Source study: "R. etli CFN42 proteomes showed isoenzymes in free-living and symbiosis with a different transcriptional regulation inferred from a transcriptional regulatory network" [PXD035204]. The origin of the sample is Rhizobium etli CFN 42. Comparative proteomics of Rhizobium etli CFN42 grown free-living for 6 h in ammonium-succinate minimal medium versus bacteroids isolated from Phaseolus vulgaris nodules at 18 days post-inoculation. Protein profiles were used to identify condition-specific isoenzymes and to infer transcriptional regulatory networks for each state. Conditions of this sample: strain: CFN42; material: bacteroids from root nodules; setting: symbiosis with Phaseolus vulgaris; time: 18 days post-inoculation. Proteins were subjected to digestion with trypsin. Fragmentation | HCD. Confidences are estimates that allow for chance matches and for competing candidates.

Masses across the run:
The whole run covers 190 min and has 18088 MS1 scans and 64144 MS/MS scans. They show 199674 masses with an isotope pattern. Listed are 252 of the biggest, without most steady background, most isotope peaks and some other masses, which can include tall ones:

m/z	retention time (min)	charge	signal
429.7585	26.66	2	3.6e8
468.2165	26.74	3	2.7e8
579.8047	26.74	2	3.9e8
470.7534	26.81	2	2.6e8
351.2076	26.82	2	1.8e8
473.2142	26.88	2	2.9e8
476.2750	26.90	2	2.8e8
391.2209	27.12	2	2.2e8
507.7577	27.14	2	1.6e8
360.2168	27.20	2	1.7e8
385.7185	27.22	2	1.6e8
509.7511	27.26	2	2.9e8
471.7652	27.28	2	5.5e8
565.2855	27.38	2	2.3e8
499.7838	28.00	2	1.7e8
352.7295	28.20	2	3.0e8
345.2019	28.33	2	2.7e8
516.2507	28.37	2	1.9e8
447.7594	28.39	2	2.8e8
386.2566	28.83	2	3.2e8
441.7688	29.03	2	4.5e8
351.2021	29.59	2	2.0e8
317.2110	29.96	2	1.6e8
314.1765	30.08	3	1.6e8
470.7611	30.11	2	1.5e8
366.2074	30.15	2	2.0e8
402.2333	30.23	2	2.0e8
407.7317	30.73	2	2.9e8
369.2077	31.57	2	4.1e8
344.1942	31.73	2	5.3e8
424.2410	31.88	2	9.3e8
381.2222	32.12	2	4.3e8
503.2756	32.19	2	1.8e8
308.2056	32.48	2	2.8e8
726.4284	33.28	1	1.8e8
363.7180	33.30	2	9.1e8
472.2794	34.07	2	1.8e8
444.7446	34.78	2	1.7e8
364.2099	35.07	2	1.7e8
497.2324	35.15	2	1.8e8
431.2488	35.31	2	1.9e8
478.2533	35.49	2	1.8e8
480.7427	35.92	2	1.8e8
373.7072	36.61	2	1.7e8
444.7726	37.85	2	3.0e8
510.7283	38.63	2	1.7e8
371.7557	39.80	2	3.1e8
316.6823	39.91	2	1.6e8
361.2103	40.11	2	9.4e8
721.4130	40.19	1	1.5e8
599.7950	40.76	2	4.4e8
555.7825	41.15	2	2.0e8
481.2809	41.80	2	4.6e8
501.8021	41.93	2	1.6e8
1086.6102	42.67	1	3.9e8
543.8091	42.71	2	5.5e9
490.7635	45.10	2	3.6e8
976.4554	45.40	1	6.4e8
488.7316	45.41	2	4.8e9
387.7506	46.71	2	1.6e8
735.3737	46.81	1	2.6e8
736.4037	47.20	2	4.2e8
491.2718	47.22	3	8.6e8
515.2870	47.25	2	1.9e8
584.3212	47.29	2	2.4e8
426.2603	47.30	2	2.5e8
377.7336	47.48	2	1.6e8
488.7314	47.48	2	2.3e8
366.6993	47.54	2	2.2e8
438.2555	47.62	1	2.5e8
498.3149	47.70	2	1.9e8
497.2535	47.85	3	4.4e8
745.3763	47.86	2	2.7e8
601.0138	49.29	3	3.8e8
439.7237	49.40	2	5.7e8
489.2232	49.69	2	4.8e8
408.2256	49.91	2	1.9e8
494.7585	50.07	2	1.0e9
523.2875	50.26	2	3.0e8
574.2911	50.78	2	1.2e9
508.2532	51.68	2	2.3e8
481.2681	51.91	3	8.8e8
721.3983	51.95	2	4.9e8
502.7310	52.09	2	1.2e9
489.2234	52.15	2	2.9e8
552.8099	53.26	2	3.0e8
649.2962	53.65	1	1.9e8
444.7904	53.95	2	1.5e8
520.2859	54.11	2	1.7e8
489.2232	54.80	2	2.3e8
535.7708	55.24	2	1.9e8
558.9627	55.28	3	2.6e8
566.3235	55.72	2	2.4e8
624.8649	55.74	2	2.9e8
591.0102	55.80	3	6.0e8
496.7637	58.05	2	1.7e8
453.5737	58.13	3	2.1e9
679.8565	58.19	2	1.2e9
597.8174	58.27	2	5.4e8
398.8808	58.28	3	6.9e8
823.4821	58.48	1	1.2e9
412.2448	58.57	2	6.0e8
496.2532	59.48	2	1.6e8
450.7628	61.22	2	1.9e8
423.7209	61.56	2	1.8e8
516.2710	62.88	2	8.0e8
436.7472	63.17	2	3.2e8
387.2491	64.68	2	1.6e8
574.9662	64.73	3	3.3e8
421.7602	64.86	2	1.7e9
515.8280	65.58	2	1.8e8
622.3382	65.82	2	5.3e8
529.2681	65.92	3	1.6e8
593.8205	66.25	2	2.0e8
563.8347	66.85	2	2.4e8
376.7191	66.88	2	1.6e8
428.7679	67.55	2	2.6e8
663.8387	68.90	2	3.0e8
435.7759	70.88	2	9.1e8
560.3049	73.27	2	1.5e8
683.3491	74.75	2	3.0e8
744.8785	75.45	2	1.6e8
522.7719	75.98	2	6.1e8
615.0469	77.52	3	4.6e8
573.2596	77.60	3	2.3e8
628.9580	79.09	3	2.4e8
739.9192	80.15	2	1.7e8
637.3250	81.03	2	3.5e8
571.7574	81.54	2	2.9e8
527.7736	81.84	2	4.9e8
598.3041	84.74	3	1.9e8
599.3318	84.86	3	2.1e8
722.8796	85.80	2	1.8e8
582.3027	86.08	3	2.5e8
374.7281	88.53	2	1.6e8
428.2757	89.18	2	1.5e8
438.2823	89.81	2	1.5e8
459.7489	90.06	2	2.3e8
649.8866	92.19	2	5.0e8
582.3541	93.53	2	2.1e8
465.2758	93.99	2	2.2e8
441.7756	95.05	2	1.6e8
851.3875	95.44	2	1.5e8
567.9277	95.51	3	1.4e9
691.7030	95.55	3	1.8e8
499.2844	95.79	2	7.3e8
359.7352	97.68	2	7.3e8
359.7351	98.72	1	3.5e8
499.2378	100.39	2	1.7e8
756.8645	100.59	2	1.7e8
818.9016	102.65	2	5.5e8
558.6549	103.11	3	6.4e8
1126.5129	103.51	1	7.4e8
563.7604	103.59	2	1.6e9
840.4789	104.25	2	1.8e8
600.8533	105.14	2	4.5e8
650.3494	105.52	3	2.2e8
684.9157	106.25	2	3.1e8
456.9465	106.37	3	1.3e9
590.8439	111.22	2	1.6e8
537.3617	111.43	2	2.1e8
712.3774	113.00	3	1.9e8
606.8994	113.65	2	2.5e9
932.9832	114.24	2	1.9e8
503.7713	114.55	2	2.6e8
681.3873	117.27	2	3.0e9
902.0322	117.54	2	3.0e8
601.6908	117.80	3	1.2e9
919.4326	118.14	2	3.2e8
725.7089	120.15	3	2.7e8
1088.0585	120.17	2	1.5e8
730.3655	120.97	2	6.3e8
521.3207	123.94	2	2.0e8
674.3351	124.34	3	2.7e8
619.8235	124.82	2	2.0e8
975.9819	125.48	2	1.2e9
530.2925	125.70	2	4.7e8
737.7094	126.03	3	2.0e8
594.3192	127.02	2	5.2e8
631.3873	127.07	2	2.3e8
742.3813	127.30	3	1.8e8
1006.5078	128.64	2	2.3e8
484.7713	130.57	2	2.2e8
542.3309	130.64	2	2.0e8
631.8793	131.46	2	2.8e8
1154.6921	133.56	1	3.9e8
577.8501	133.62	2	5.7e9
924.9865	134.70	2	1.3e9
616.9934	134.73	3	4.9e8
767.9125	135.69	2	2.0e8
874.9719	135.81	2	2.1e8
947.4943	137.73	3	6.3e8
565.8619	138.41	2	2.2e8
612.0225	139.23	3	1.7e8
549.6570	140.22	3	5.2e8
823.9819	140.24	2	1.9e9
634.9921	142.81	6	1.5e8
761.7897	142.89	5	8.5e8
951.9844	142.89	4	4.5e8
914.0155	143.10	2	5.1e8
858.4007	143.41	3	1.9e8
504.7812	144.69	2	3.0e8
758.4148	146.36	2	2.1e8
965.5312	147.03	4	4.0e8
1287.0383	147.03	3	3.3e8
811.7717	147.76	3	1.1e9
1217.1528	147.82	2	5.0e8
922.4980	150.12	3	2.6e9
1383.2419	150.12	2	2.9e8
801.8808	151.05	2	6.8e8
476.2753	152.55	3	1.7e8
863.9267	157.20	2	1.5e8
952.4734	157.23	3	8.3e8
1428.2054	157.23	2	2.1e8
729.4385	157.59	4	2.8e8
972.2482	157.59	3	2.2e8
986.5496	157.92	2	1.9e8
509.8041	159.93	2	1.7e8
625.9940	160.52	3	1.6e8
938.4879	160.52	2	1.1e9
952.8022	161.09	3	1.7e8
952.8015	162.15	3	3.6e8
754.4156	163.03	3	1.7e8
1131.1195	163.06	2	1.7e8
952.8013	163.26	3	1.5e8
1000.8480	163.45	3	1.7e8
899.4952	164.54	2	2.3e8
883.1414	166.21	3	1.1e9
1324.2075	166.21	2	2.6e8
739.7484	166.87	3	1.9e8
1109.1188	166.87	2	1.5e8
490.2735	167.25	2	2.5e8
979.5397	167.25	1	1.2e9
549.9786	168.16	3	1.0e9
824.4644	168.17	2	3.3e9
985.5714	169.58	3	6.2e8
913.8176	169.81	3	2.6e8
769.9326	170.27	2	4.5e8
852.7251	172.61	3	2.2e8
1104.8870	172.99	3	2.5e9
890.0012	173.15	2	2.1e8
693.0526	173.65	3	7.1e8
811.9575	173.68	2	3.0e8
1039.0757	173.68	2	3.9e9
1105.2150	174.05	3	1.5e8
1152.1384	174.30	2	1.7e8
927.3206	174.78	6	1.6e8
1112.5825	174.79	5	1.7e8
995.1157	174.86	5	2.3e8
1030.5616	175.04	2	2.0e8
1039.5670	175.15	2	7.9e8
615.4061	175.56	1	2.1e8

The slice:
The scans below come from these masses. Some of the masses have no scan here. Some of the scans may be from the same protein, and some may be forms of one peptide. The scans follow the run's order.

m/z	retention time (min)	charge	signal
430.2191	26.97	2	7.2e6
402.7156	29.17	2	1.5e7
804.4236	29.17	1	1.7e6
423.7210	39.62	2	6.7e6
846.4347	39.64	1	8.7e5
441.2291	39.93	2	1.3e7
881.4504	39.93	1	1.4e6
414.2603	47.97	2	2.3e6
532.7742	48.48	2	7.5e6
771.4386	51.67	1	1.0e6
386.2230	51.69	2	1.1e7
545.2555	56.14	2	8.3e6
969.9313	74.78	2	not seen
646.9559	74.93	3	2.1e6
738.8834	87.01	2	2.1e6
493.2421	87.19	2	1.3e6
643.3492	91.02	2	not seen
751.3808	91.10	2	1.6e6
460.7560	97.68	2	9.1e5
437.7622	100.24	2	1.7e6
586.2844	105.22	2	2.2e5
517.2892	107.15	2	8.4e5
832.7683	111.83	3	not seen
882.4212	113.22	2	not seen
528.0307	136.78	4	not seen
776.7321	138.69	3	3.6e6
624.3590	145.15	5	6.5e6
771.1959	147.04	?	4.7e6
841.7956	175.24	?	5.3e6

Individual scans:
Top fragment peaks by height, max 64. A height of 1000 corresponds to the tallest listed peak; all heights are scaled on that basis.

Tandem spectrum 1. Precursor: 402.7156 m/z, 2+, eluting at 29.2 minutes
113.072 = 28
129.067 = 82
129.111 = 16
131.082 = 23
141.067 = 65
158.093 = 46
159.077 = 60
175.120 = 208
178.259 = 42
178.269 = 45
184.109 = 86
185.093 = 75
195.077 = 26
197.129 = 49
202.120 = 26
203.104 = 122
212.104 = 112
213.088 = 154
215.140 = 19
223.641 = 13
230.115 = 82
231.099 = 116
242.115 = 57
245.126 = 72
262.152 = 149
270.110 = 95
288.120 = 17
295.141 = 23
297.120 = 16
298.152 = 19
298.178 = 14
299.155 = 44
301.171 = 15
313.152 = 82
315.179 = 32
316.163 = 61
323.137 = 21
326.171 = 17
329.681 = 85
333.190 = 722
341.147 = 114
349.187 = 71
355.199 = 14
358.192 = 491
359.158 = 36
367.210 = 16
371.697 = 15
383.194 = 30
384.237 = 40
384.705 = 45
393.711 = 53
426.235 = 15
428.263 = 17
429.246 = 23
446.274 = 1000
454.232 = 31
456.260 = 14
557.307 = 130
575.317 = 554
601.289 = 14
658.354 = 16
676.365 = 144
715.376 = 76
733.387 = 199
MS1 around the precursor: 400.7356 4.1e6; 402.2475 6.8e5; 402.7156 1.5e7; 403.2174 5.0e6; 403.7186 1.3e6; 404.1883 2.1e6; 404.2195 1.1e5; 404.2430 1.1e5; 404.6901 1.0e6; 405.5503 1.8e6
Call: AGTEIASR
Conf.: very strong, 99%
Protein: 3-dehydroquinate synthase (aroB, Q2K3L3)
Peak annotations:
175.120 → y1 +R
262.152 → y2 +S
333.190 → y3 +A
446.274 → y4 +I
223.641 → y4²⁺
575.317 → y5 +E
676.365 → y6 +T
733.387 → y7 +G
129.067 → b2 +AG
230.115 → b3 +T
359.158 → b4 +E
158.093 → y1-NH3
245.126 → y2-NH3
315.179 → y3-H2O
316.163 → y3-NH3
428.263 → y4-H2O
429.246 → y4-NH3
557.307 → y5-H2O
658.354 → y6-H2O
329.681 → y6-H2O²⁺
715.376 → y7-H2O
358.192 → y7-H2O²⁺
212.104 → b3-H2O
341.147 → b4-H2O
454.232 → b5-H2O
202.120 → a3
393.711 → precursor-H2O²⁺
131.082 → internal-GT-CO
141.067 → internal-GT-H2O
159.077 → internal-GT
203.104 → internal-TE-CO
213.088 → internal-TE-H2O
231.099 → internal-TE
270.110 → internal-GTE-H2O
288.120 → internal-GTE

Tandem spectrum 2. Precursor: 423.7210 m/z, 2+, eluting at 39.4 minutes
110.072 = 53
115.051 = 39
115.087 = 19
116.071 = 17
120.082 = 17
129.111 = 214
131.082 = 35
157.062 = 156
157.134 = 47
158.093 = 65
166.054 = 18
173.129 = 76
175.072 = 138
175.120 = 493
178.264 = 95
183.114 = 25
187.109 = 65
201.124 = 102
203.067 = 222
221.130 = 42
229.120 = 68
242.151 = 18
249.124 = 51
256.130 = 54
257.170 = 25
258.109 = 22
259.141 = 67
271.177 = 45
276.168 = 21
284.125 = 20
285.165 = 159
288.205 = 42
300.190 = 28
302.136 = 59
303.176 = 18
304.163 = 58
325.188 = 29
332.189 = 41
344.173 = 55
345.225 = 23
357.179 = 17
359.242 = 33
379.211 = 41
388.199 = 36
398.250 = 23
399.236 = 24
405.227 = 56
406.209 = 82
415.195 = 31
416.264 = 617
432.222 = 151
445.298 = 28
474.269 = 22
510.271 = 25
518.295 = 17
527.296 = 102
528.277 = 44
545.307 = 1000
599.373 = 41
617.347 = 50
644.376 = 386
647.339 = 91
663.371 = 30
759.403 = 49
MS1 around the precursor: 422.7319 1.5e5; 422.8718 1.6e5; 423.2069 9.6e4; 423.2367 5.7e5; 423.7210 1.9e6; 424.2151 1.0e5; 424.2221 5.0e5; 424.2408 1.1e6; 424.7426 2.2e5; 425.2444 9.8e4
Call: SDVEGAIR
Conf.: very strong, 99%
Protein: PhoH-like protein (phoH, Q2KD89)
Peak annotations:
175.120 → y1 +R
288.205 → y2 +I
359.242 → y3 +A
416.264 → y4 +G
545.307 → y5 +E
644.376 → y6 +V
759.403 → y7 +D
203.067 → b2 +SD
302.136 → b3 +V
158.093 → y1-NH3
271.177 → y2-NH3
398.250 → y4-H2O
399.236 → y4-NH3
527.296 → y5-H2O
528.277 → y5-NH3
284.125 → b3-H2O
175.072 → a2
201.124 → internal-VE-CO
229.120 → internal-VE
242.151 → internal-GAI
258.109 → internal-EGA
357.179 → internal-VEGA

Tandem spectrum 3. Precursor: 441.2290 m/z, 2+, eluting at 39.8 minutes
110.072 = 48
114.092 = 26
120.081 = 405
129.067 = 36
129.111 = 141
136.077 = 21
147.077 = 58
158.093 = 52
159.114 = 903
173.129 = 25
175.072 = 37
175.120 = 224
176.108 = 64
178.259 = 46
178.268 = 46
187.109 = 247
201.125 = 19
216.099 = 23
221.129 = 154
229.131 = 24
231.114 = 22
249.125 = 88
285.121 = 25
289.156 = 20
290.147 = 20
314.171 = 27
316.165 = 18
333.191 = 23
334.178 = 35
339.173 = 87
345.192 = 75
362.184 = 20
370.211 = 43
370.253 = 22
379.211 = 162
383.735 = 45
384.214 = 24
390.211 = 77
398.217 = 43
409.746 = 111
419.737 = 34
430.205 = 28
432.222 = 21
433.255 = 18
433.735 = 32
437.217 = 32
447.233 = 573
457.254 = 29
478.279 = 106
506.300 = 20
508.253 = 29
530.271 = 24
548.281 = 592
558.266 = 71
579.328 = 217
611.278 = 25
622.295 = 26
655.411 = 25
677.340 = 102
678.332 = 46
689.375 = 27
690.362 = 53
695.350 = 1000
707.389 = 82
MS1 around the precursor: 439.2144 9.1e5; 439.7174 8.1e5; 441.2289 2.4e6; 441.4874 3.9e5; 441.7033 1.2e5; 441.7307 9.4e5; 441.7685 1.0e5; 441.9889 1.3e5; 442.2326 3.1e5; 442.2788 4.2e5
Call: SVFTGGSAR
Conf.: very strong, 99%
Protein: 3-dehydroquinate synthase (aroB, Q2K3L3)
Peak annotations:
175.120 → y1 +R
333.191 → y3 +SA
390.211 → y4 +G
447.233 → y5 +G
548.281 → y6 +T
695.350 → y7 +F
187.109 → b2 +SV
334.178 → b3 +F
158.093 → y1-NH3
229.131 → y2-NH3
430.205 → y5-NH3
530.271 → y6-H2O
677.340 → y7-H2O
339.173 → y7-H2O²⁺
316.165 → b3-H2O
159.114 → a2
432.222 → precursor-H2O²⁺
216.099 → internal-TGG
221.129 → internal-FT-CO
231.114 → internal-FT-H2O
249.125 → internal-FT
120.081 → immonium F

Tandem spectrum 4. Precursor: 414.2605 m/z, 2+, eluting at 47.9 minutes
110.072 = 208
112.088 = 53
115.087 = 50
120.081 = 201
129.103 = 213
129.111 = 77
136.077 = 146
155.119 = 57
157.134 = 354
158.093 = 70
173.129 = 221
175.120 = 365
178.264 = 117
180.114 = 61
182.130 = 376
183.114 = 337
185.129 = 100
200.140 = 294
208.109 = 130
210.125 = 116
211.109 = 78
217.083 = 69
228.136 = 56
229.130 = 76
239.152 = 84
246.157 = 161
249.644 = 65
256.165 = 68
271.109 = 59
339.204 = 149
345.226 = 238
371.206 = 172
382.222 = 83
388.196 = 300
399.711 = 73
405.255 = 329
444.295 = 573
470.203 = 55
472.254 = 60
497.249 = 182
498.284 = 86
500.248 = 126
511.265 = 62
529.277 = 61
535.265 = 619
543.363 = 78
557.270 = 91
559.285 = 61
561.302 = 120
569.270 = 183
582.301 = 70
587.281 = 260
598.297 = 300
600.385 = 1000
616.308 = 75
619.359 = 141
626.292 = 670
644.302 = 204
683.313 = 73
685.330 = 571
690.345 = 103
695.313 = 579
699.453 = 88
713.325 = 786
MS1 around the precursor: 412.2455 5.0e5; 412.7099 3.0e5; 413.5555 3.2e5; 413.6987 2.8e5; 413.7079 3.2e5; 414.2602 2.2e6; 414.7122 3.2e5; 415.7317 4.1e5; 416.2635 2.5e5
Call: QVGVVVAR
Conf.: very strong, 99%
Protein: Probable protein secretion protein, HlyD family (RHE_PF00286, Q2JZ10)
Peak annotations:
175.120 → y1 +R
246.157 → y2 +A
345.226 → y3 +V
444.295 → y4 +V
543.363 → y5 +V
600.385 → y6 +G
699.453 → y7 +V
228.136 → b2 +QV
158.093 → y1-NH3
229.130 → y2-NH3
210.125 → b2-H2O
211.109 → b2-NH3
200.140 → a2
405.255 → precursor-H2O²⁺
256.165 → internal-VGV
112.088 → immonium R-NH3

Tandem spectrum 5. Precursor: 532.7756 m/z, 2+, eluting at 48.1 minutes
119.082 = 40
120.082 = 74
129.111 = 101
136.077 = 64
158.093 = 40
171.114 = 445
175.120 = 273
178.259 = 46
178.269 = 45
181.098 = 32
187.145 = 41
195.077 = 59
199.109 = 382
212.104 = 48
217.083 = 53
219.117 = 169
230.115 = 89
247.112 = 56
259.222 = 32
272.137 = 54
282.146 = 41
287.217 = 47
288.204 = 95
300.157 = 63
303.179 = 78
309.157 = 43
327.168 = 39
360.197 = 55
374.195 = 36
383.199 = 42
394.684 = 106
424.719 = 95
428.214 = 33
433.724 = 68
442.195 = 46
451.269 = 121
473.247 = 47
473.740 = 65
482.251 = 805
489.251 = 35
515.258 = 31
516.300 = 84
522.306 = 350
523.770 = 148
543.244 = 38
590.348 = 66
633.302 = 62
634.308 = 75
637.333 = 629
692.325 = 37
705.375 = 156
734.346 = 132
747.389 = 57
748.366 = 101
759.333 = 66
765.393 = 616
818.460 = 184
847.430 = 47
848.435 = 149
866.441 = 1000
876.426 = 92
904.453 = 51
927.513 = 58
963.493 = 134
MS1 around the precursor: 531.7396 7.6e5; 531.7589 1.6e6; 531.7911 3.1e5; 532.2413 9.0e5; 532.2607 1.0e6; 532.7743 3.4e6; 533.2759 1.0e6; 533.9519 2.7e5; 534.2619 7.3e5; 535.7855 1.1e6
Call: TPTQDAYIR
Conf.: very strong, 99%
Protein: PhoH-like protein (phoH, Q2KD89)
Peak annotations:
175.120 → y1 +R
288.204 → y2 +I
451.269 → y3 +Y
522.306 → y4 +A
637.333 → y5 +D
765.393 → y6 +Q
383.199 → y6²⁺
866.441 → y7 +T
433.724 → y7²⁺
963.493 → y8 +P
482.251 → y8²⁺
199.109 → b2 +TP
300.157 → b3 +T
428.214 → b4 +Q
543.244 → b5 +D
158.093 → y1-NH3
747.389 → y6-H2O
748.366 → y6-NH3
374.195 → y6-H2O²⁺
848.435 → y7-H2O
424.719 → y7-H2O²⁺
473.247 → y8-H2O²⁺
473.740 → y8-NH3²⁺
181.098 → b2-H2O
282.146 → b3-H2O
759.333 → b7-H2O
171.114 → a2
523.770 → precursor-H2O²⁺
212.104 → internal-TQ-H2O
230.115 → internal-TQ
309.157 → internal-PTQ-H2O
327.168 → internal-PTQ
442.195 → internal-PTQD
136.077 → immonium Y

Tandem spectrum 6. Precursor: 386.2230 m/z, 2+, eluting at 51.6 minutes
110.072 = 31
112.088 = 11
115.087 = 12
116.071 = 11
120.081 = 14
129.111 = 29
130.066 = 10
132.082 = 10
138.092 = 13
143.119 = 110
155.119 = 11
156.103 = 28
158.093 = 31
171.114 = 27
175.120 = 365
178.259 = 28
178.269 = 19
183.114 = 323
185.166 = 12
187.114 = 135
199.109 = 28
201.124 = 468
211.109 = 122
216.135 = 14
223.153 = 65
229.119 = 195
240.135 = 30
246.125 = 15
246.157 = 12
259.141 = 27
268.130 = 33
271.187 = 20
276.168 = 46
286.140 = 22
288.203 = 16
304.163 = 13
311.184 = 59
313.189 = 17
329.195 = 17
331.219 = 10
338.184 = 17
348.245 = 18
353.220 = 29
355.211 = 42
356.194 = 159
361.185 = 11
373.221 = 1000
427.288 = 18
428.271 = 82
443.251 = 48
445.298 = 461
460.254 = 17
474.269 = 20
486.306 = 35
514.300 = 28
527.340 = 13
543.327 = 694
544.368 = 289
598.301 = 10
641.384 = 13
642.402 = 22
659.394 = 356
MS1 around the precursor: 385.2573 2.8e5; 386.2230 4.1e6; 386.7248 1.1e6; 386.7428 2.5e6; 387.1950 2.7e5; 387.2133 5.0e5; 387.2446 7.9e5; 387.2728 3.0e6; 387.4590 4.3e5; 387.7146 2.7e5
Call: EVGLPTR
Conf.: very strong, 99%
Protein: 3-dehydroquinate synthase (aroB, Q2K3L3)
Peak annotations:
175.120 → y1 +R
276.168 → y2 +T
373.221 → y3 +P
486.306 → y4 +L
543.327 → y5 +G
642.402 → y6 +V
229.119 → b2 +EV
286.140 → b3 +G
158.093 → y1-NH3
259.141 → y2-NH3
355.211 → y3-H2O
356.194 → y3-NH3
313.189 → y6-NH3²⁺
211.109 → b2-H2O
268.130 → b3-H2O
201.124 → a2
143.119 → internal-GL-CO
171.114 → internal-GL
199.109 → internal-PT
112.088 → immonium R-NH3

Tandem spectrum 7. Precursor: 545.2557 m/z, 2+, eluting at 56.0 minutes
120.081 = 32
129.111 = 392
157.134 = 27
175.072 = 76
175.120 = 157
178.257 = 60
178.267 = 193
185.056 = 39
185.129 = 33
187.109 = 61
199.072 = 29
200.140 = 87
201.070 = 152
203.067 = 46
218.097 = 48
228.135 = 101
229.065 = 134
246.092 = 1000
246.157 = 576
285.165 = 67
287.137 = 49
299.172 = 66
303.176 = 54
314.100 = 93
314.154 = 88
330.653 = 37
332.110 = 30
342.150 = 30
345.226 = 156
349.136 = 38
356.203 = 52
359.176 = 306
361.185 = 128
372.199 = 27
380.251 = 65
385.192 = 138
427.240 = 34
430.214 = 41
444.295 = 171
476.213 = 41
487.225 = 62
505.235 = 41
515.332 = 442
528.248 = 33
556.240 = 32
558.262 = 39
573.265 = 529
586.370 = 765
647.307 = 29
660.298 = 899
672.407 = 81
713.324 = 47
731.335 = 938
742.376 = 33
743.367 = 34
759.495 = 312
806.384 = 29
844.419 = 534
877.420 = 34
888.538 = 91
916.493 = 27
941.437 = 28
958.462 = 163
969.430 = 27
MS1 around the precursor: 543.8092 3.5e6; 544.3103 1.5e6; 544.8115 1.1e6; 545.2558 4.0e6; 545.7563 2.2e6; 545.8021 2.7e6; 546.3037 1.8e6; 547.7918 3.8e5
Call: MNLASPDDAR
Conf.: very strong, 99%
Protein: 3-dehydroquinate synthase (aroB, Q2K3L3)
Peak annotations:
175.120 → y1 +R
246.157 → y2 +A
361.185 → y3 +D
476.213 → y4 +D
573.265 → y5 +P
287.137 → y5²⁺
660.298 → y6 +S
330.653 → y6²⁺
731.335 → y7 +A
844.419 → y8 +L
958.462 → y9 +N
246.092 → b2 +MN
359.176 → b3 +L
430.214 → b4 +A
556.240 → y5-NH3
713.324 → y7-H2O
941.437 → y9-NH3
229.065 → b2-NH3
342.150 → b3-NH3
218.097 → a2
157.134 → internal-LA-CO
185.129 → internal-LA
200.140 → internal-NL-CO
228.135 → internal-NL
299.172 → internal-NLA

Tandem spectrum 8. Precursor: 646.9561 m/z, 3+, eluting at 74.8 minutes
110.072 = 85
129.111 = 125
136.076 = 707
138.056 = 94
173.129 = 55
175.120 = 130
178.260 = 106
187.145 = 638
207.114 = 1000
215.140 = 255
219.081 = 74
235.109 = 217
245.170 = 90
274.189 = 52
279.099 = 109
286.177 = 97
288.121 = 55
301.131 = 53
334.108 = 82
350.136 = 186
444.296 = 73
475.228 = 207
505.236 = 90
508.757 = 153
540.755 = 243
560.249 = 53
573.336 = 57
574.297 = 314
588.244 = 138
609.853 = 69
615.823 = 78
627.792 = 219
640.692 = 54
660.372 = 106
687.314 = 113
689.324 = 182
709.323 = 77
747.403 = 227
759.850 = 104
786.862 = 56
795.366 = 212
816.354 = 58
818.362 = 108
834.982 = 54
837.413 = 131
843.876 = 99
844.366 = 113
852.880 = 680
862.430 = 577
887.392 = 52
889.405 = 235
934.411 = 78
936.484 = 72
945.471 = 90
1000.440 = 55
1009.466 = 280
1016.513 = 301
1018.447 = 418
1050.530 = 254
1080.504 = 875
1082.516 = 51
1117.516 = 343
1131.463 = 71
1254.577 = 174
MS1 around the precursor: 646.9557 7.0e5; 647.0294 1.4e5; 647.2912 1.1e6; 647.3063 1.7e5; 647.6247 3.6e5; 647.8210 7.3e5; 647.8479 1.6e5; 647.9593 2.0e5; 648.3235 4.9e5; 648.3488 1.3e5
Call: AYDATYHVEAEDVGRQD
Conf.: very strong, 99%
Protein: PhoH-like protein (phoH, Q2KD89)
Peak annotations:
475.228 → y4
574.297 → y5 +V
689.324 → y6 +D
818.362 → y7 +E
889.405 → y8 +A
1018.447 → y9 +E
1117.516 → y10 +V
1254.577 → y11 +H
627.792 → y11²⁺
709.323 → y12²⁺ +Y
759.850 → y13²⁺ +T
795.366 → y14²⁺ +A
852.880 → y15²⁺ +D
934.411 → y16²⁺ +Y
235.109 → b2 +AY
350.136 → b3 +D
1000.440 → y9-H2O
843.876 → y15-H2O²⁺
844.366 → y15-NH3²⁺
207.114 → a2
279.099 → internal-YD
288.121 → internal-DAT
301.131 → internal-YH
110.072 → immonium H
136.076 → immonium Y

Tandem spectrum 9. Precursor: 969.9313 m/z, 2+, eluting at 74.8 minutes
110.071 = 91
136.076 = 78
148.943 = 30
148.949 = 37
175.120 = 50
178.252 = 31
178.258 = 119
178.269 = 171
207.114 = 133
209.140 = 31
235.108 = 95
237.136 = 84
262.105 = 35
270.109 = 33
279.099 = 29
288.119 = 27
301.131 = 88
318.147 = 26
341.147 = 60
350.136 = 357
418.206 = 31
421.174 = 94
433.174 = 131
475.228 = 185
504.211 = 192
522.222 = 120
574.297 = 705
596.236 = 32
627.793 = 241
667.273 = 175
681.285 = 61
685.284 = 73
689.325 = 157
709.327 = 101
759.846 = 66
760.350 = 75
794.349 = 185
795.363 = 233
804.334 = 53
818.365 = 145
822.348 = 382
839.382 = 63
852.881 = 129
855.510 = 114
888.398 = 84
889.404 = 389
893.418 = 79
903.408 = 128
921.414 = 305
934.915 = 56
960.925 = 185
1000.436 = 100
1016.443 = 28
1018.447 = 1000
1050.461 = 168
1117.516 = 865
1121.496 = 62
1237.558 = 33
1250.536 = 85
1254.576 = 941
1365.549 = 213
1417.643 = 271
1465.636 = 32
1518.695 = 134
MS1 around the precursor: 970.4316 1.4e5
Same neutral mass as scan 8, in a different charge state and at about the same time. The peaks in common include scan 8's y9, y10, y11, y11²⁺, y12²⁺, y13²⁺, y14²⁺ and y15²⁺.
Call: AYDATYHVEAEDVGRQD
Conf.: very strong, 99%
Protein: PhoH-like protein (phoH, Q2KD89)
Peak annotations:
262.105 → y2 +QD
418.206 → y3 +R
475.228 → y4 +G
574.297 → y5 +V
689.325 → y6 +D
818.365 → y7 +E
889.404 → y8 +A
1018.447 → y9 +E
1117.516 → y10 +V
1254.576 → y11 +H
627.793 → y11²⁺
1417.643 → y12 +Y
709.327 → y12²⁺
1518.695 → y13 +T
759.846 → y13²⁺
795.363 → y14²⁺ +A
852.881 → y15²⁺ +D
235.108 → b2 +AY
350.136 → b3 +D
421.174 → b4 +A
522.222 → b5 +T
685.284 → b6 +Y
822.348 → b7 +H
921.414 → b8 +V
1050.461 → b9 +E
1121.496 → b10 +A
1250.536 → b11 +E
839.382 → b15²⁺
903.408 → b16²⁺ +Q
1000.436 → y9-H2O
1237.558 → y11-NH3
504.211 → b5-H2O
667.273 → b6-H2O
804.334 → b7-H2O
207.114 → a2
794.349 → a7
893.418 → a8
960.925 → precursor-H2O²⁺
209.140 → internal-HV-CO
237.136 → internal-HV
270.109 → internal-DAT-H2O
279.099 → internal-YD
288.119 → internal-DAT
301.131 → internal-YH
110.071 → immonium H
136.076 → immonium Y
760.350 → y13²⁺ isotope

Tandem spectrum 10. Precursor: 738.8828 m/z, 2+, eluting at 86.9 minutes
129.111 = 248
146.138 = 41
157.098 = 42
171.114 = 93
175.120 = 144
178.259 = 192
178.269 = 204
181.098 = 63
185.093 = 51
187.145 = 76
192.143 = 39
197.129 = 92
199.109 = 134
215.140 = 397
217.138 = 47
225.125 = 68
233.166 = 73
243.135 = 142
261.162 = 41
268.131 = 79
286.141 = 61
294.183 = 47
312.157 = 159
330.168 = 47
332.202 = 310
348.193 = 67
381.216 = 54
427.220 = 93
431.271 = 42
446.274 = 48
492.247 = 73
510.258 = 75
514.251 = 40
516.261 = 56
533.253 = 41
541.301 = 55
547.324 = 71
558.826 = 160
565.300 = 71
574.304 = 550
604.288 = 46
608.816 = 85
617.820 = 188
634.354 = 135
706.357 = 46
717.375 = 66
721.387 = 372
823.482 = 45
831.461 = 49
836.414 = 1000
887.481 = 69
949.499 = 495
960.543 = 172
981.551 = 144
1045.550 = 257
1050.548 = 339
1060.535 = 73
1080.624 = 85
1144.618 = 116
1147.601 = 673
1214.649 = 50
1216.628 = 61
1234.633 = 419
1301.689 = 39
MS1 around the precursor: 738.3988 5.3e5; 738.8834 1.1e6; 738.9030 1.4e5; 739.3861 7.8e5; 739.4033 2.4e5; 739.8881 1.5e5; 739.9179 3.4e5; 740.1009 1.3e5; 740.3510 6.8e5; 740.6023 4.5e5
Call: EISPTIDSSTGTIR
Conf.: very strong, 99%
Protein: Probable protein secretion protein, HlyD family (RHE_PF00286, Q2JZ10)
Peak annotations:
175.120 → y1 +R
446.274 → y4 +GTI
547.324 → y5 +T
634.354 → y6 +S
721.387 → y7 +S
836.414 → y8 +D
949.499 → y9 +I
1050.548 → y10 +T
1147.601 → y11 +P
574.304 → y11²⁺
1234.633 → y12 +S
617.820 → y12²⁺
243.135 → b2 +EI
330.168 → b3 +S
427.220 → b4 +P
565.300 → y11-H2O²⁺
1216.628 → y12-H2O
608.816 → y12-H2O²⁺
225.125 → b2-H2O
312.157 → b3-H2O
510.258 → b5-H2O
215.140 → a2
157.098 → internal-SP-CO
171.114 → internal-PT-CO
181.098 → internal-PT-H2O
185.093 → internal-SP
199.109 → internal-PT
268.131 → internal-SPT-H2O
286.141 → internal-SPT
514.251 → internal-PTIDS

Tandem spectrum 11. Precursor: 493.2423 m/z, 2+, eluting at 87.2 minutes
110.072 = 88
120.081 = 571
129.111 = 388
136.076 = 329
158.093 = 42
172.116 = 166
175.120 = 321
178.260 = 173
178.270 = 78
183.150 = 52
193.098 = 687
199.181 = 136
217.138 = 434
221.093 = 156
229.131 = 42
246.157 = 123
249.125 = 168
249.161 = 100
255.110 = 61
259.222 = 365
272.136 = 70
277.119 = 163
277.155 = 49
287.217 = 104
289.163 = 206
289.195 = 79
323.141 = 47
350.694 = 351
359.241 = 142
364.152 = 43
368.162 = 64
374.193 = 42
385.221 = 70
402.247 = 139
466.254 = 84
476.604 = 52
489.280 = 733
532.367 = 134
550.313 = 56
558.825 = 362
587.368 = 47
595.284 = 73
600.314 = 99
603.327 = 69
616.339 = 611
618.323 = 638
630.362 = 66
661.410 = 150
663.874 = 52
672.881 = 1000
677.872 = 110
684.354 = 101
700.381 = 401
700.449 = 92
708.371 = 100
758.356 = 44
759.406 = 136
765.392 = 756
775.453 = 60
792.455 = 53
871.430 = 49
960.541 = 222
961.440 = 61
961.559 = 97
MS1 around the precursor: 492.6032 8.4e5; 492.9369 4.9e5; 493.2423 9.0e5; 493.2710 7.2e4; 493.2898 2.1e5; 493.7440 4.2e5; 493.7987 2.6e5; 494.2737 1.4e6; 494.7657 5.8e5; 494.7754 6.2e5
Call: GYFESLGGR
Conf.: very strong, 99%
Protein: Oxidoreductase protein (RHE_CH00742, Q2KC80)
Peak annotations:
175.120 → y1 +R
289.163 → y3 +GG
402.247 → y4 +L
489.280 → y5 +S
618.323 → y6 +E
765.392 → y7 +F
221.093 → b2 +GY
368.162 → b3 +F
158.093 → y1-NH3
272.136 → y3-NH3
385.221 → y4-NH3
600.314 → y6-H2O
374.193 → y7-H2O²⁺
193.098 → a2
364.152 → internal-FES
120.081 → immonium F
136.076 → immonium Y

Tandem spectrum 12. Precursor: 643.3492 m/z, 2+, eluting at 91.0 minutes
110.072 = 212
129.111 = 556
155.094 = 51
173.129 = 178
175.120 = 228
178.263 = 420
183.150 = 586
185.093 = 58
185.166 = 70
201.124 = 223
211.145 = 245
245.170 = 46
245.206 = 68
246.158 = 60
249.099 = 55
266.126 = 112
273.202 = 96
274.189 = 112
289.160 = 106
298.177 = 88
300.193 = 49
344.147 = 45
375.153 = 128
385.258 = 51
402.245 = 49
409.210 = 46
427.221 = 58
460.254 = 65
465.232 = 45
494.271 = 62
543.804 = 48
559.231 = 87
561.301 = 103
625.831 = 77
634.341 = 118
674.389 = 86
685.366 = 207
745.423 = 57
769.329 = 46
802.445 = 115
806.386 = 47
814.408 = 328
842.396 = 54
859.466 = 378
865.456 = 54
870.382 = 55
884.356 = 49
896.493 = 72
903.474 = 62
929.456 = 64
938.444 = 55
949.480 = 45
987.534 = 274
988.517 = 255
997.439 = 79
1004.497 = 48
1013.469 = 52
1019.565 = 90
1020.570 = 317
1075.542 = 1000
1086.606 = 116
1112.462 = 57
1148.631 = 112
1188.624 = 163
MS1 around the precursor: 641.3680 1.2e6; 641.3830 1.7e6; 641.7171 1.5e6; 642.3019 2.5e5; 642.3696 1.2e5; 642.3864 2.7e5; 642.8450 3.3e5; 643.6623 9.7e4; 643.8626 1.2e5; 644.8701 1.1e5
Call: PLSEGGALTGEVR
Conf.: strong, 90%
Protein: Probable protein secretion protein, HlyD family (RHE_PF00286, Q2JZ10)
Peak annotations:
175.120 → y1 +R
274.189 → y2 +V
460.254 → y4 +GE
561.301 → y5 +T
674.389 → y6 +L
745.423 → y7 +A
802.445 → y8 +G
859.466 → y9 +G
988.517 → y10 +E
1075.542 → y11 +S
1188.624 → y12 +L
211.145 → b2 +PL
298.177 → b3 +S
427.221 → b4 +E
409.210 → b4-H2O
183.150 → a2
634.341 → precursor-H2O²⁺
173.129 → internal-LS-CO
201.124 → internal-LS

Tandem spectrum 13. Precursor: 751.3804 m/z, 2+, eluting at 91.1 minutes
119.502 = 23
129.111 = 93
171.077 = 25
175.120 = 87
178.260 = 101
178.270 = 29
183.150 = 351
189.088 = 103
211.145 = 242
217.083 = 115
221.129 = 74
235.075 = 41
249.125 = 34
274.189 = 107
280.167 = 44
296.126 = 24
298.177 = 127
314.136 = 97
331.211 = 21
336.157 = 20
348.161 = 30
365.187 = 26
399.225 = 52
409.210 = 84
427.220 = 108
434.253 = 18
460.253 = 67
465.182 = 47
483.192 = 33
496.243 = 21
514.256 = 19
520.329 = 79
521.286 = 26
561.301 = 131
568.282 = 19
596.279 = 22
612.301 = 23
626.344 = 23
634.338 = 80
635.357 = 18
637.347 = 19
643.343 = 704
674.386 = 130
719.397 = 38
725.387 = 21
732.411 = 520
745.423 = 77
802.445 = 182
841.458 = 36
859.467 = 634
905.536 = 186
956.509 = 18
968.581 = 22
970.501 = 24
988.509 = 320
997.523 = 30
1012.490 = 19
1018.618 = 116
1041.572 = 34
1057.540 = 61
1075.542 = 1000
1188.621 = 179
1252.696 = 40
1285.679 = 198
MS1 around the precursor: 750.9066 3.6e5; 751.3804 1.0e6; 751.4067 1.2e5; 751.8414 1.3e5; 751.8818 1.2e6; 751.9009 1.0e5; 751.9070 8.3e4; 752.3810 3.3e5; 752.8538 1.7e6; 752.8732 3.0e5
Relative to scan 12, this peptide measures about 216.06 Da heavier. Recurring here: scan 12's y5, y6, y7, y8, y9, y10, y11 and y12.
Call: SEPLSEGGALTGEVR
Conf.: very strong, 99%
Protein: Probable protein secretion protein, HlyD family (RHE_PF00286, Q2JZ10)
Peak annotations:
175.120 → y1 +R
274.189 → y2 +V
460.253 → y4 +GE
561.301 → y5 +T
674.386 → y6 +L
745.423 → y7 +A
802.445 → y8 +G
859.467 → y9 +G
988.509 → y10 +E
1075.542 → y11 +S
1188.621 → y12 +L
1285.679 → y13 +P
643.343 → y13²⁺
217.083 → b2 +SE
314.136 → b3 +P
427.220 → b4 +L
514.256 → b5 +S
841.458 → y9-H2O
970.501 → y10-H2O
1057.540 → y11-H2O
634.338 → y13-H2O²⁺
296.126 → b3-H2O
409.210 → b4-H2O
496.243 → b5-H2O
189.088 → a2
399.225 → a4
183.150 → internal-PL-CO
211.145 → internal-PL
280.167 → internal-PLS-H2O
298.177 → internal-PLS

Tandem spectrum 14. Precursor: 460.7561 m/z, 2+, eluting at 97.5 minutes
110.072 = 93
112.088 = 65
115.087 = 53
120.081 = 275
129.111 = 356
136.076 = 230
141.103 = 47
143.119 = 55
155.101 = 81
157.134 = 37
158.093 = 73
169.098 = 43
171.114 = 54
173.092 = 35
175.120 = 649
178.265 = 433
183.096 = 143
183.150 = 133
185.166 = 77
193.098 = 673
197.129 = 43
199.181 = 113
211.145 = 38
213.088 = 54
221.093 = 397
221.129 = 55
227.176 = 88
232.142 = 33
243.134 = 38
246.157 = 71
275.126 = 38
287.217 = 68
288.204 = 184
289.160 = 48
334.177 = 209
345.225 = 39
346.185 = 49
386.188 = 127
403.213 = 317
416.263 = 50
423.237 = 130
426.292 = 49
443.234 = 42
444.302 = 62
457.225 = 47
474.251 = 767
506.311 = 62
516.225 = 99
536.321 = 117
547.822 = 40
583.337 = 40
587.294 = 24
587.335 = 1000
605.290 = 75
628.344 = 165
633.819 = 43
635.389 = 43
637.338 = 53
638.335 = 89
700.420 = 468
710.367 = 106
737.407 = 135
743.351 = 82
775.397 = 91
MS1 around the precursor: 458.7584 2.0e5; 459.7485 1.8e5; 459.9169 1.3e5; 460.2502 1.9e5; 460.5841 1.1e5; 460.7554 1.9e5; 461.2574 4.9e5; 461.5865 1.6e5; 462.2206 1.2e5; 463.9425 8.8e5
Call: GYLLAPMR
Conf.: very strong, 99%
Protein: Oxidoreductase protein (RHE_CH00742, Q2KC80)
Peak annotations:
175.120 → y1 +R
403.213 → y3 +PM
474.251 → y4 +A
587.335 → y5 +L
700.420 → y6 +L
221.093 → b2 +GY
334.177 → b3 +L
158.093 → y1-NH3
386.188 → y3-NH3
457.225 → y4-NH3
193.098 → a2
141.103 → internal-AP-CO
169.098 → internal-AP
199.181 → internal-LL-CO
227.176 → internal-LL
112.088 → immonium R-NH3
136.076 → immonium Y

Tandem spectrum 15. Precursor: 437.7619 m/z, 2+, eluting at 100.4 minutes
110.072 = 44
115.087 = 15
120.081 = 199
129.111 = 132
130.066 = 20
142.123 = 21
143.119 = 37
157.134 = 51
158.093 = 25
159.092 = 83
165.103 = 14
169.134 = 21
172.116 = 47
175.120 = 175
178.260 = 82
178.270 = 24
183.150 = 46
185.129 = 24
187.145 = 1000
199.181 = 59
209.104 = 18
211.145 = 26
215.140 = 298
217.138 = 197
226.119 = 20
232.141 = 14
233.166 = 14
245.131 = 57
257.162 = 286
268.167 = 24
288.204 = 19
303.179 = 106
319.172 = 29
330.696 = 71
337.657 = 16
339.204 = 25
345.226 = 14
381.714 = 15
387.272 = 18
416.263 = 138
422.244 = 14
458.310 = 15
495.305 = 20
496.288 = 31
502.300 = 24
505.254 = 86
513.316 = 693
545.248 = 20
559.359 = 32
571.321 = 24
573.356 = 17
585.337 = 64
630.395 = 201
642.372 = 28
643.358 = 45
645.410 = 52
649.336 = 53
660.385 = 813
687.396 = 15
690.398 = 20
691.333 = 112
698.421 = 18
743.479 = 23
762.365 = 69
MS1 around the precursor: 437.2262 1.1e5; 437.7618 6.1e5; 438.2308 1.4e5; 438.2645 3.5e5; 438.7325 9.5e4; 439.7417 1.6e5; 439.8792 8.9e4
Call: TIFPLGAR
Conf.: moderate, 65%
Lower-ranked matches: TIFPLAGR (very weak, 20%)
Peak annotations for the leading candidate:
175.120 → y1 +R
303.179 → y3 +GA
416.263 → y4 +L
513.316 → y5 +P
257.162 → y5²⁺
660.385 → y6 +F
330.696 → y6²⁺
215.140 → b2 +TI
158.093 → y1-NH3
496.288 → y5-NH3
643.358 → y6-NH3
187.145 → a2
183.150 → internal-PL-CO
211.145 → internal-PL
245.131 → internal-FP
268.167 → internal-PLG
339.204 → internal-PLGA
120.081 → immonium F

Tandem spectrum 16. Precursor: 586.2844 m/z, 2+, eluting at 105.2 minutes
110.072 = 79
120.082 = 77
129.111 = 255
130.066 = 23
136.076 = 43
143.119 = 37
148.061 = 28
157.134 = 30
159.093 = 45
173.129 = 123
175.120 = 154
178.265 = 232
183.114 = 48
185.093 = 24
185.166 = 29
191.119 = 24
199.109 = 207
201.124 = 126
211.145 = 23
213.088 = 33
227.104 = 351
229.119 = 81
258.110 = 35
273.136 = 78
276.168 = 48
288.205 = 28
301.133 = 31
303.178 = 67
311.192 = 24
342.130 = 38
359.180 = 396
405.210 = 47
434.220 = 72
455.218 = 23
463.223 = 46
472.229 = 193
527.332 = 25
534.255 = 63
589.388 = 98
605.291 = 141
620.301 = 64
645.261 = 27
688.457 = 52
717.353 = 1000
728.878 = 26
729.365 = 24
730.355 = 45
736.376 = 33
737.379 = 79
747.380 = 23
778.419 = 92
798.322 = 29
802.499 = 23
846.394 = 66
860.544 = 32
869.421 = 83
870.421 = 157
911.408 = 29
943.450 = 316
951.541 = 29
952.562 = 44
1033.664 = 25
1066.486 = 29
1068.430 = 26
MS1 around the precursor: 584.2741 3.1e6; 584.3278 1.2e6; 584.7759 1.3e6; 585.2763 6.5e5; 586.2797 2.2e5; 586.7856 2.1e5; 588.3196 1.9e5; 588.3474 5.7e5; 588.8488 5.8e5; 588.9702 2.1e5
Call: LDPEPWMGAR
Conf.: very strong, 99%
Protein: Oxidoreductase protein (RHE_CH00742, Q2KC80)
Peak annotations:
175.120 → y1 +R
303.178 → y3 +GA
434.220 → y4 +M
620.301 → y5 +W
717.353 → y6 +P
359.180 → y6²⁺
846.394 → y7 +E
943.450 → y8 +P
472.229 → y8²⁺
229.119 → b2 +LD
455.218 → b4 +PE
463.223 → y8-H2O²⁺
534.255 → b5-H2O
201.124 → a2
185.093 → internal-DP-CO
199.109 → internal-PE-CO
213.088 → internal-DP
227.104 → internal-PE
342.130 → internal-DPE
159.093 → immonium W

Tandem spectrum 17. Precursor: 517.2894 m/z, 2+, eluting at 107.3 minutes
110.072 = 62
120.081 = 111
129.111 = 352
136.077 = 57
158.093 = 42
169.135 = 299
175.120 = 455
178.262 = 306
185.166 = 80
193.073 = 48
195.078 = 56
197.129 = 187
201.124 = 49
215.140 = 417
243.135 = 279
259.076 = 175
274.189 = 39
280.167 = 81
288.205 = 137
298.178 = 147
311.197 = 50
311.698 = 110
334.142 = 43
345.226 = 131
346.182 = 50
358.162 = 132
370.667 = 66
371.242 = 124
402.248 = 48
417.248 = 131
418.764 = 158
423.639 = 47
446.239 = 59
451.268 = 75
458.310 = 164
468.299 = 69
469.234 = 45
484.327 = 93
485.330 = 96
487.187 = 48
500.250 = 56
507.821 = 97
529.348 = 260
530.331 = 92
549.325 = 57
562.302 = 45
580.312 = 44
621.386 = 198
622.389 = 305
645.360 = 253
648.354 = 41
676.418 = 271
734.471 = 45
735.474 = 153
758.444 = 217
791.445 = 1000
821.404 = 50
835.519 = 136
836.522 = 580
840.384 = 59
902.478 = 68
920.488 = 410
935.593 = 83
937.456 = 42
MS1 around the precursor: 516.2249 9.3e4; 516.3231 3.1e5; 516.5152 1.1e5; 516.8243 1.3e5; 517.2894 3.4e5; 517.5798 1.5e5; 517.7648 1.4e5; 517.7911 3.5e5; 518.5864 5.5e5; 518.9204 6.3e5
Call: IEDFAIAVR
Conf.: very strong, 99%
Protein: Hypothetical conserved protein (RHE_CH02690, Q2K6S5)
Peak annotations:
175.120 → y1 +R
274.189 → y2 +V
345.226 → y3 +A
458.310 → y4 +I
529.348 → y5 +A
676.418 → y6 +F
791.445 → y7 +D
920.488 → y8 +E
243.135 → b2 +IE
358.162 → b3 +D
158.093 → y1-NH3
902.478 → y8-H2O
215.140 → a2
334.142 → internal-DFA
120.081 → immonium F

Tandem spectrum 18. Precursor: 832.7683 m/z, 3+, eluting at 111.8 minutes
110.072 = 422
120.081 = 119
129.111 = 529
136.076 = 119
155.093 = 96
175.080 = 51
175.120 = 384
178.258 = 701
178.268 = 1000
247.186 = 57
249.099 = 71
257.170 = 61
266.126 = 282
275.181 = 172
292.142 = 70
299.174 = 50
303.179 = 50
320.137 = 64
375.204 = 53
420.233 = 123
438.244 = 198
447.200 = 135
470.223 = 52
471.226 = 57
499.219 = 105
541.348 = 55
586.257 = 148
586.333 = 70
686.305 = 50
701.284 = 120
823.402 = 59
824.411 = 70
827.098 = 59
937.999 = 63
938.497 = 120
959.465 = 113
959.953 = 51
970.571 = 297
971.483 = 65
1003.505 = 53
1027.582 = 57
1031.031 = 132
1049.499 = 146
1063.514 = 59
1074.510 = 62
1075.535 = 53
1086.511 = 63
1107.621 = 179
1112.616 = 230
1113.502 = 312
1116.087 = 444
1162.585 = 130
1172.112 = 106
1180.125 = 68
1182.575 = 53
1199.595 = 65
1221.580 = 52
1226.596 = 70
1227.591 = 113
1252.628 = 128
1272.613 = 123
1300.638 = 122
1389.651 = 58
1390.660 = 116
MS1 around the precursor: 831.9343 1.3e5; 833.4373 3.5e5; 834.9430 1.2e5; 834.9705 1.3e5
Call: HQGLWFAFGHAHHGLTLGPVTGR
Conf.: strong, 90%
Protein: Oxidoreductase protein (RHE_CH00742, Q2KC80)
Peak annotations:
175.120 → y1 +R
586.333 → y6
970.571 → y10
1107.621 → y11 +H
937.999 → y18²⁺
1031.031 → y19²⁺ +W
1116.087 → y21²⁺ +GL
1180.125 → y22²⁺ +Q
266.126 → b2 +HQ
1389.651 → b12
249.099 → b2-NH3
823.402 → b7-NH3
827.098 → precursor-NH3³⁺
299.174 → internal-QGL
110.072 → immonium H
120.081 → immonium F
938.497 → y18²⁺ isotope

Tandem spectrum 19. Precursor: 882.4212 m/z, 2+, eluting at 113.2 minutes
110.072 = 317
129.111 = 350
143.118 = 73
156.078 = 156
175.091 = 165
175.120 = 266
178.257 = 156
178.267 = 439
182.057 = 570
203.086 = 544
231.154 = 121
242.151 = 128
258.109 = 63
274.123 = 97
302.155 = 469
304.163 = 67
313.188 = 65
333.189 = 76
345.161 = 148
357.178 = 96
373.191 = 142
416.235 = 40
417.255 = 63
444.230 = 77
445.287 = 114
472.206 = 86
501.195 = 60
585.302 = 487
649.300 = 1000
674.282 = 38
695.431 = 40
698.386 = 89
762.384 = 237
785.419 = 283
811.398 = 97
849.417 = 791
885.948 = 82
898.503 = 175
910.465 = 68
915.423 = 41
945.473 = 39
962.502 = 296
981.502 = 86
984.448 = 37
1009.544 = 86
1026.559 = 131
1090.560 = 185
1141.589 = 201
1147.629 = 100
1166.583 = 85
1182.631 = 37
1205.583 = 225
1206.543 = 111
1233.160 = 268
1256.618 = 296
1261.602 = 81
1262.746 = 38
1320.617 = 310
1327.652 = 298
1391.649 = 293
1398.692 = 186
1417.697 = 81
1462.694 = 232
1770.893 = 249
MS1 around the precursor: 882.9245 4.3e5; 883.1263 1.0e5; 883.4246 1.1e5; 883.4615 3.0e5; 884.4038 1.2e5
Call: MAVAADDQLSLPTM[+15.9949]ER
Conf.: very strong, 99%
Protein: PhoH-like protein (phoH, Q2KD89)
Peak annotations:
175.120 → y1 +R
304.163 → y2 +E
649.300 → y5 +PTM[+15.9949]
762.384 → y6 +L
849.417 → y7 +S
962.502 → y8 +L
1090.560 → y9 +Q
1205.583 → y10 +D
1320.617 → y11 +D
1391.649 → y12 +A
1462.694 → y13 +A
203.086 → b2 +MA
302.155 → b3 +V
373.191 → b4 +A
444.230 → b5 +A
674.282 → b7 +DD
915.423 → b9 +QL
585.302 → y5-CH4SO
698.386 → y6-CH4SO
785.419 → y7-CH4SO
898.503 → y8-CH4SO
945.473 → y8-NH3
1026.559 → y9-CH4SO
1141.589 → y10-CH4SO
1256.618 → y11-CH4SO
1327.652 → y12-CH4SO
1398.692 → y13-CH4SO
984.448 → b10-H2O
175.091 → a2
416.235 → a5
242.151 → internal-QL
258.109 → internal-AAD
313.188 → internal-AVAA
357.178 → internal-DQL
472.206 → internal-DDQL

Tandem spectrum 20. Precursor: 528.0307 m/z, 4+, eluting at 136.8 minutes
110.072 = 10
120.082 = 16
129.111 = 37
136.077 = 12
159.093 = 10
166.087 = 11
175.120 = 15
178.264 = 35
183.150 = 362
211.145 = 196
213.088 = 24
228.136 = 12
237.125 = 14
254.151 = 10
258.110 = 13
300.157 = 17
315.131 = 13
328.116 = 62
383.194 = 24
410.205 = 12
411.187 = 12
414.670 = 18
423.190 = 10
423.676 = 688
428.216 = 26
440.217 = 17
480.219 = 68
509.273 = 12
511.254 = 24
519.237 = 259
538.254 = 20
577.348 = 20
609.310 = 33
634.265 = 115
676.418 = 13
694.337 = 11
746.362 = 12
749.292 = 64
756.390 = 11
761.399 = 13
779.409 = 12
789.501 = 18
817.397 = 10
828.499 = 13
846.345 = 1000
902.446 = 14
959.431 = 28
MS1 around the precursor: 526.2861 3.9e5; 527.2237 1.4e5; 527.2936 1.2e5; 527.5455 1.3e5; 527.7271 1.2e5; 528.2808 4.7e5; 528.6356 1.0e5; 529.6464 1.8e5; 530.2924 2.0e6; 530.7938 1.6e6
Call: LVHGEGVSIGMVLAHEFSAR
Conf.: strong, 90%
Protein: 3-dehydroquinate synthase (aroB, Q2K3L3)
Peak annotations:
175.120 → y1 +R
746.362 → y6
817.397 → y7 +A
779.409 → b8
761.399 → b8-H2O
110.072 → immonium H
120.082 → immonium F

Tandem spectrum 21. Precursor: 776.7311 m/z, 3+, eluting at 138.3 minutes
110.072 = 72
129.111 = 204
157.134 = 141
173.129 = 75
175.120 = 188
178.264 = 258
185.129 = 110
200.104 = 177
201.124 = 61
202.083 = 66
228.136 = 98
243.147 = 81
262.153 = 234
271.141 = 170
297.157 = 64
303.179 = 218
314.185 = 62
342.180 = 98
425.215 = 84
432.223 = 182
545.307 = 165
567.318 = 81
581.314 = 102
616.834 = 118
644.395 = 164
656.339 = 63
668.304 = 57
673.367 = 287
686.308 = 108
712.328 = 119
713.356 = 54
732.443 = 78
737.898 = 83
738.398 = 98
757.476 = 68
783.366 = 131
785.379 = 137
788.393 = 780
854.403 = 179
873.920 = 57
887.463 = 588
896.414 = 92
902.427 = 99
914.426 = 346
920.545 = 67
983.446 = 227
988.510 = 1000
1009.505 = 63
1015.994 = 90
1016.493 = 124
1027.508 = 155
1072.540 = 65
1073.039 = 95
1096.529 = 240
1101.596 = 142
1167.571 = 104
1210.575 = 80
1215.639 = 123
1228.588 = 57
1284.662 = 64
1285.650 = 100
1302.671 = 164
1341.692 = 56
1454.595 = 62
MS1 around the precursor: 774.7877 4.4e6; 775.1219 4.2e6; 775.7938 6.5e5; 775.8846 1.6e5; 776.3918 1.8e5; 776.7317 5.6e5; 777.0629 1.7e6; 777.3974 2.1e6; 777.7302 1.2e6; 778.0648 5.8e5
Call: ALLNLGHTFGHALEAATAYDSR
Conf.: very strong, 99%
Protein: 3-dehydroquinate synthase (aroB, Q2K3L3)
Peak annotations:
175.120 → y1 +R
262.153 → y2 +S
712.328 → y6
783.366 → y7 +A
854.403 → y8 +A
983.446 → y9 +E
1096.529 → y10 +L
1167.571 → y11 +A
873.920 → y16²⁺
902.427 → y17²⁺ +G
1015.994 → y19²⁺ +NL
1072.540 → y20²⁺ +L
185.129 → b2 +AL
581.314 → b11²⁺
616.834 → b12²⁺ +A
737.898 → b14²⁺ +LE
1215.639 → b12-NH3
157.134 → a2
110.072 → immonium H
738.398 → b14²⁺ isotope
1016.493 → y19²⁺ isotope
1073.039 → y20²⁺ isotope
Apparently also in the isolation window: AAGAATGGEVEISNLTVDQLEQR, 3+, precursor 777.06. Ions: b3 200.104, b4 271.141, y2 303.179, b5 342.180, y3 432.223, y4 545.307, y5 673.367, b10 785.379, y6 788.393, y7 887.463, b11 914.426, y8 988.510, b12 1027.508, y9 1101.596, b14 1228.588, y11 1302.671

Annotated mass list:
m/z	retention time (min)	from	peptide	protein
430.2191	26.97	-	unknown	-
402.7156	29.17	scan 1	AGTEIASR	aroB
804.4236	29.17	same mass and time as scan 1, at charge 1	AGTEIASR	aroB
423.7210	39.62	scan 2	SDVEGAIR	phoH
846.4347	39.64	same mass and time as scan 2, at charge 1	SDVEGAIR	phoH
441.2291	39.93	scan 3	SVFTGGSAR	aroB
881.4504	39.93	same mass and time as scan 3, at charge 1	SVFTGGSAR	aroB
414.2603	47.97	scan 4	QVGVVVAR	Probable protein secretion protein, HlyD family (Q2JZ10)
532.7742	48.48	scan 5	TPTQDAYIR	phoH
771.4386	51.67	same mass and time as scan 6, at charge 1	EVGLPTR	aroB
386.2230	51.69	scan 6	EVGLPTR	aroB
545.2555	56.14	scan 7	MNLASPDDAR	aroB
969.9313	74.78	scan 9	AYDATYHVEAEDVGRQD	phoH
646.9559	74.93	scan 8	AYDATYHVEAEDVGRQD	phoH
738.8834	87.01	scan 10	EISPTIDSSTGTIR	Probable protein secretion protein, HlyD family (Q2JZ10)
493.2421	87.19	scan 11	GYFESLGGR	Oxidoreductase protein (Q2KC80)
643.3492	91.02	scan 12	PLSEGGALTGEVR	Probable protein secretion protein, HlyD family (Q2JZ10)
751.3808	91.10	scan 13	SEPLSEGGALTGEVR	Probable protein secretion protein, HlyD family (Q2JZ10)
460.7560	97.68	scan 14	GYLLAPMR	Oxidoreductase protein (Q2KC80)
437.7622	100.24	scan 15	TIFPLGAR (uncertain)	-
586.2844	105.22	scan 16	LDPEPWMGAR	Oxidoreductase protein (Q2KC80)
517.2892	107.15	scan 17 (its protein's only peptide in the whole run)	IEDFAIAVR	Hypothetical conserved protein (Q2K6S5) (rests on one peptide)
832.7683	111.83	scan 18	HQGLWFAFGHAHHGLTLGPVTGR	Oxidoreductase protein (Q2KC80)
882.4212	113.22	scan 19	MAVAADDQLSLPTM[+15.9949]ER	phoH
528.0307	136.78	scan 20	LVHGEGVSIGMVLAHEFSAR	aroB
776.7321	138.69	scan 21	ALLNLGHTFGHALEAATAYDSR	aroB
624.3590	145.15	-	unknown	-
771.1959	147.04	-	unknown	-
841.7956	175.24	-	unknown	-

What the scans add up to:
- Scans 1, 3, 6, 7, 20 and 21: 6 peptides of 3-dehydroquinate synthase (aroB, Q2K3L3). These scans cover residues 34-41, 217-225, 251-272, 274-303 and 311-317 of its 377 residues.
- Scans 2, 5, 8, 9 and 19: 4 peptides of PhoH-like protein (phoH, Q2KD89). These scans cover residues 94-117, 137-145 and 334-350 of its 350 residues.
- Scans 4, 10, 12 and 13: 4 peptides of Probable protein secretion protein, HlyD family (RHE_PF00286, Q2JZ10). These scans cover residues 32-54 and 240-253 of its 357 residues.
- Scans 11, 14, 16 and 18: 4 peptides of Oxidoreductase protein (RHE_CH00742, Q2KC80). These scans cover residues 209-217, 296-303, 343-352 and 368-390 of its 415 residues.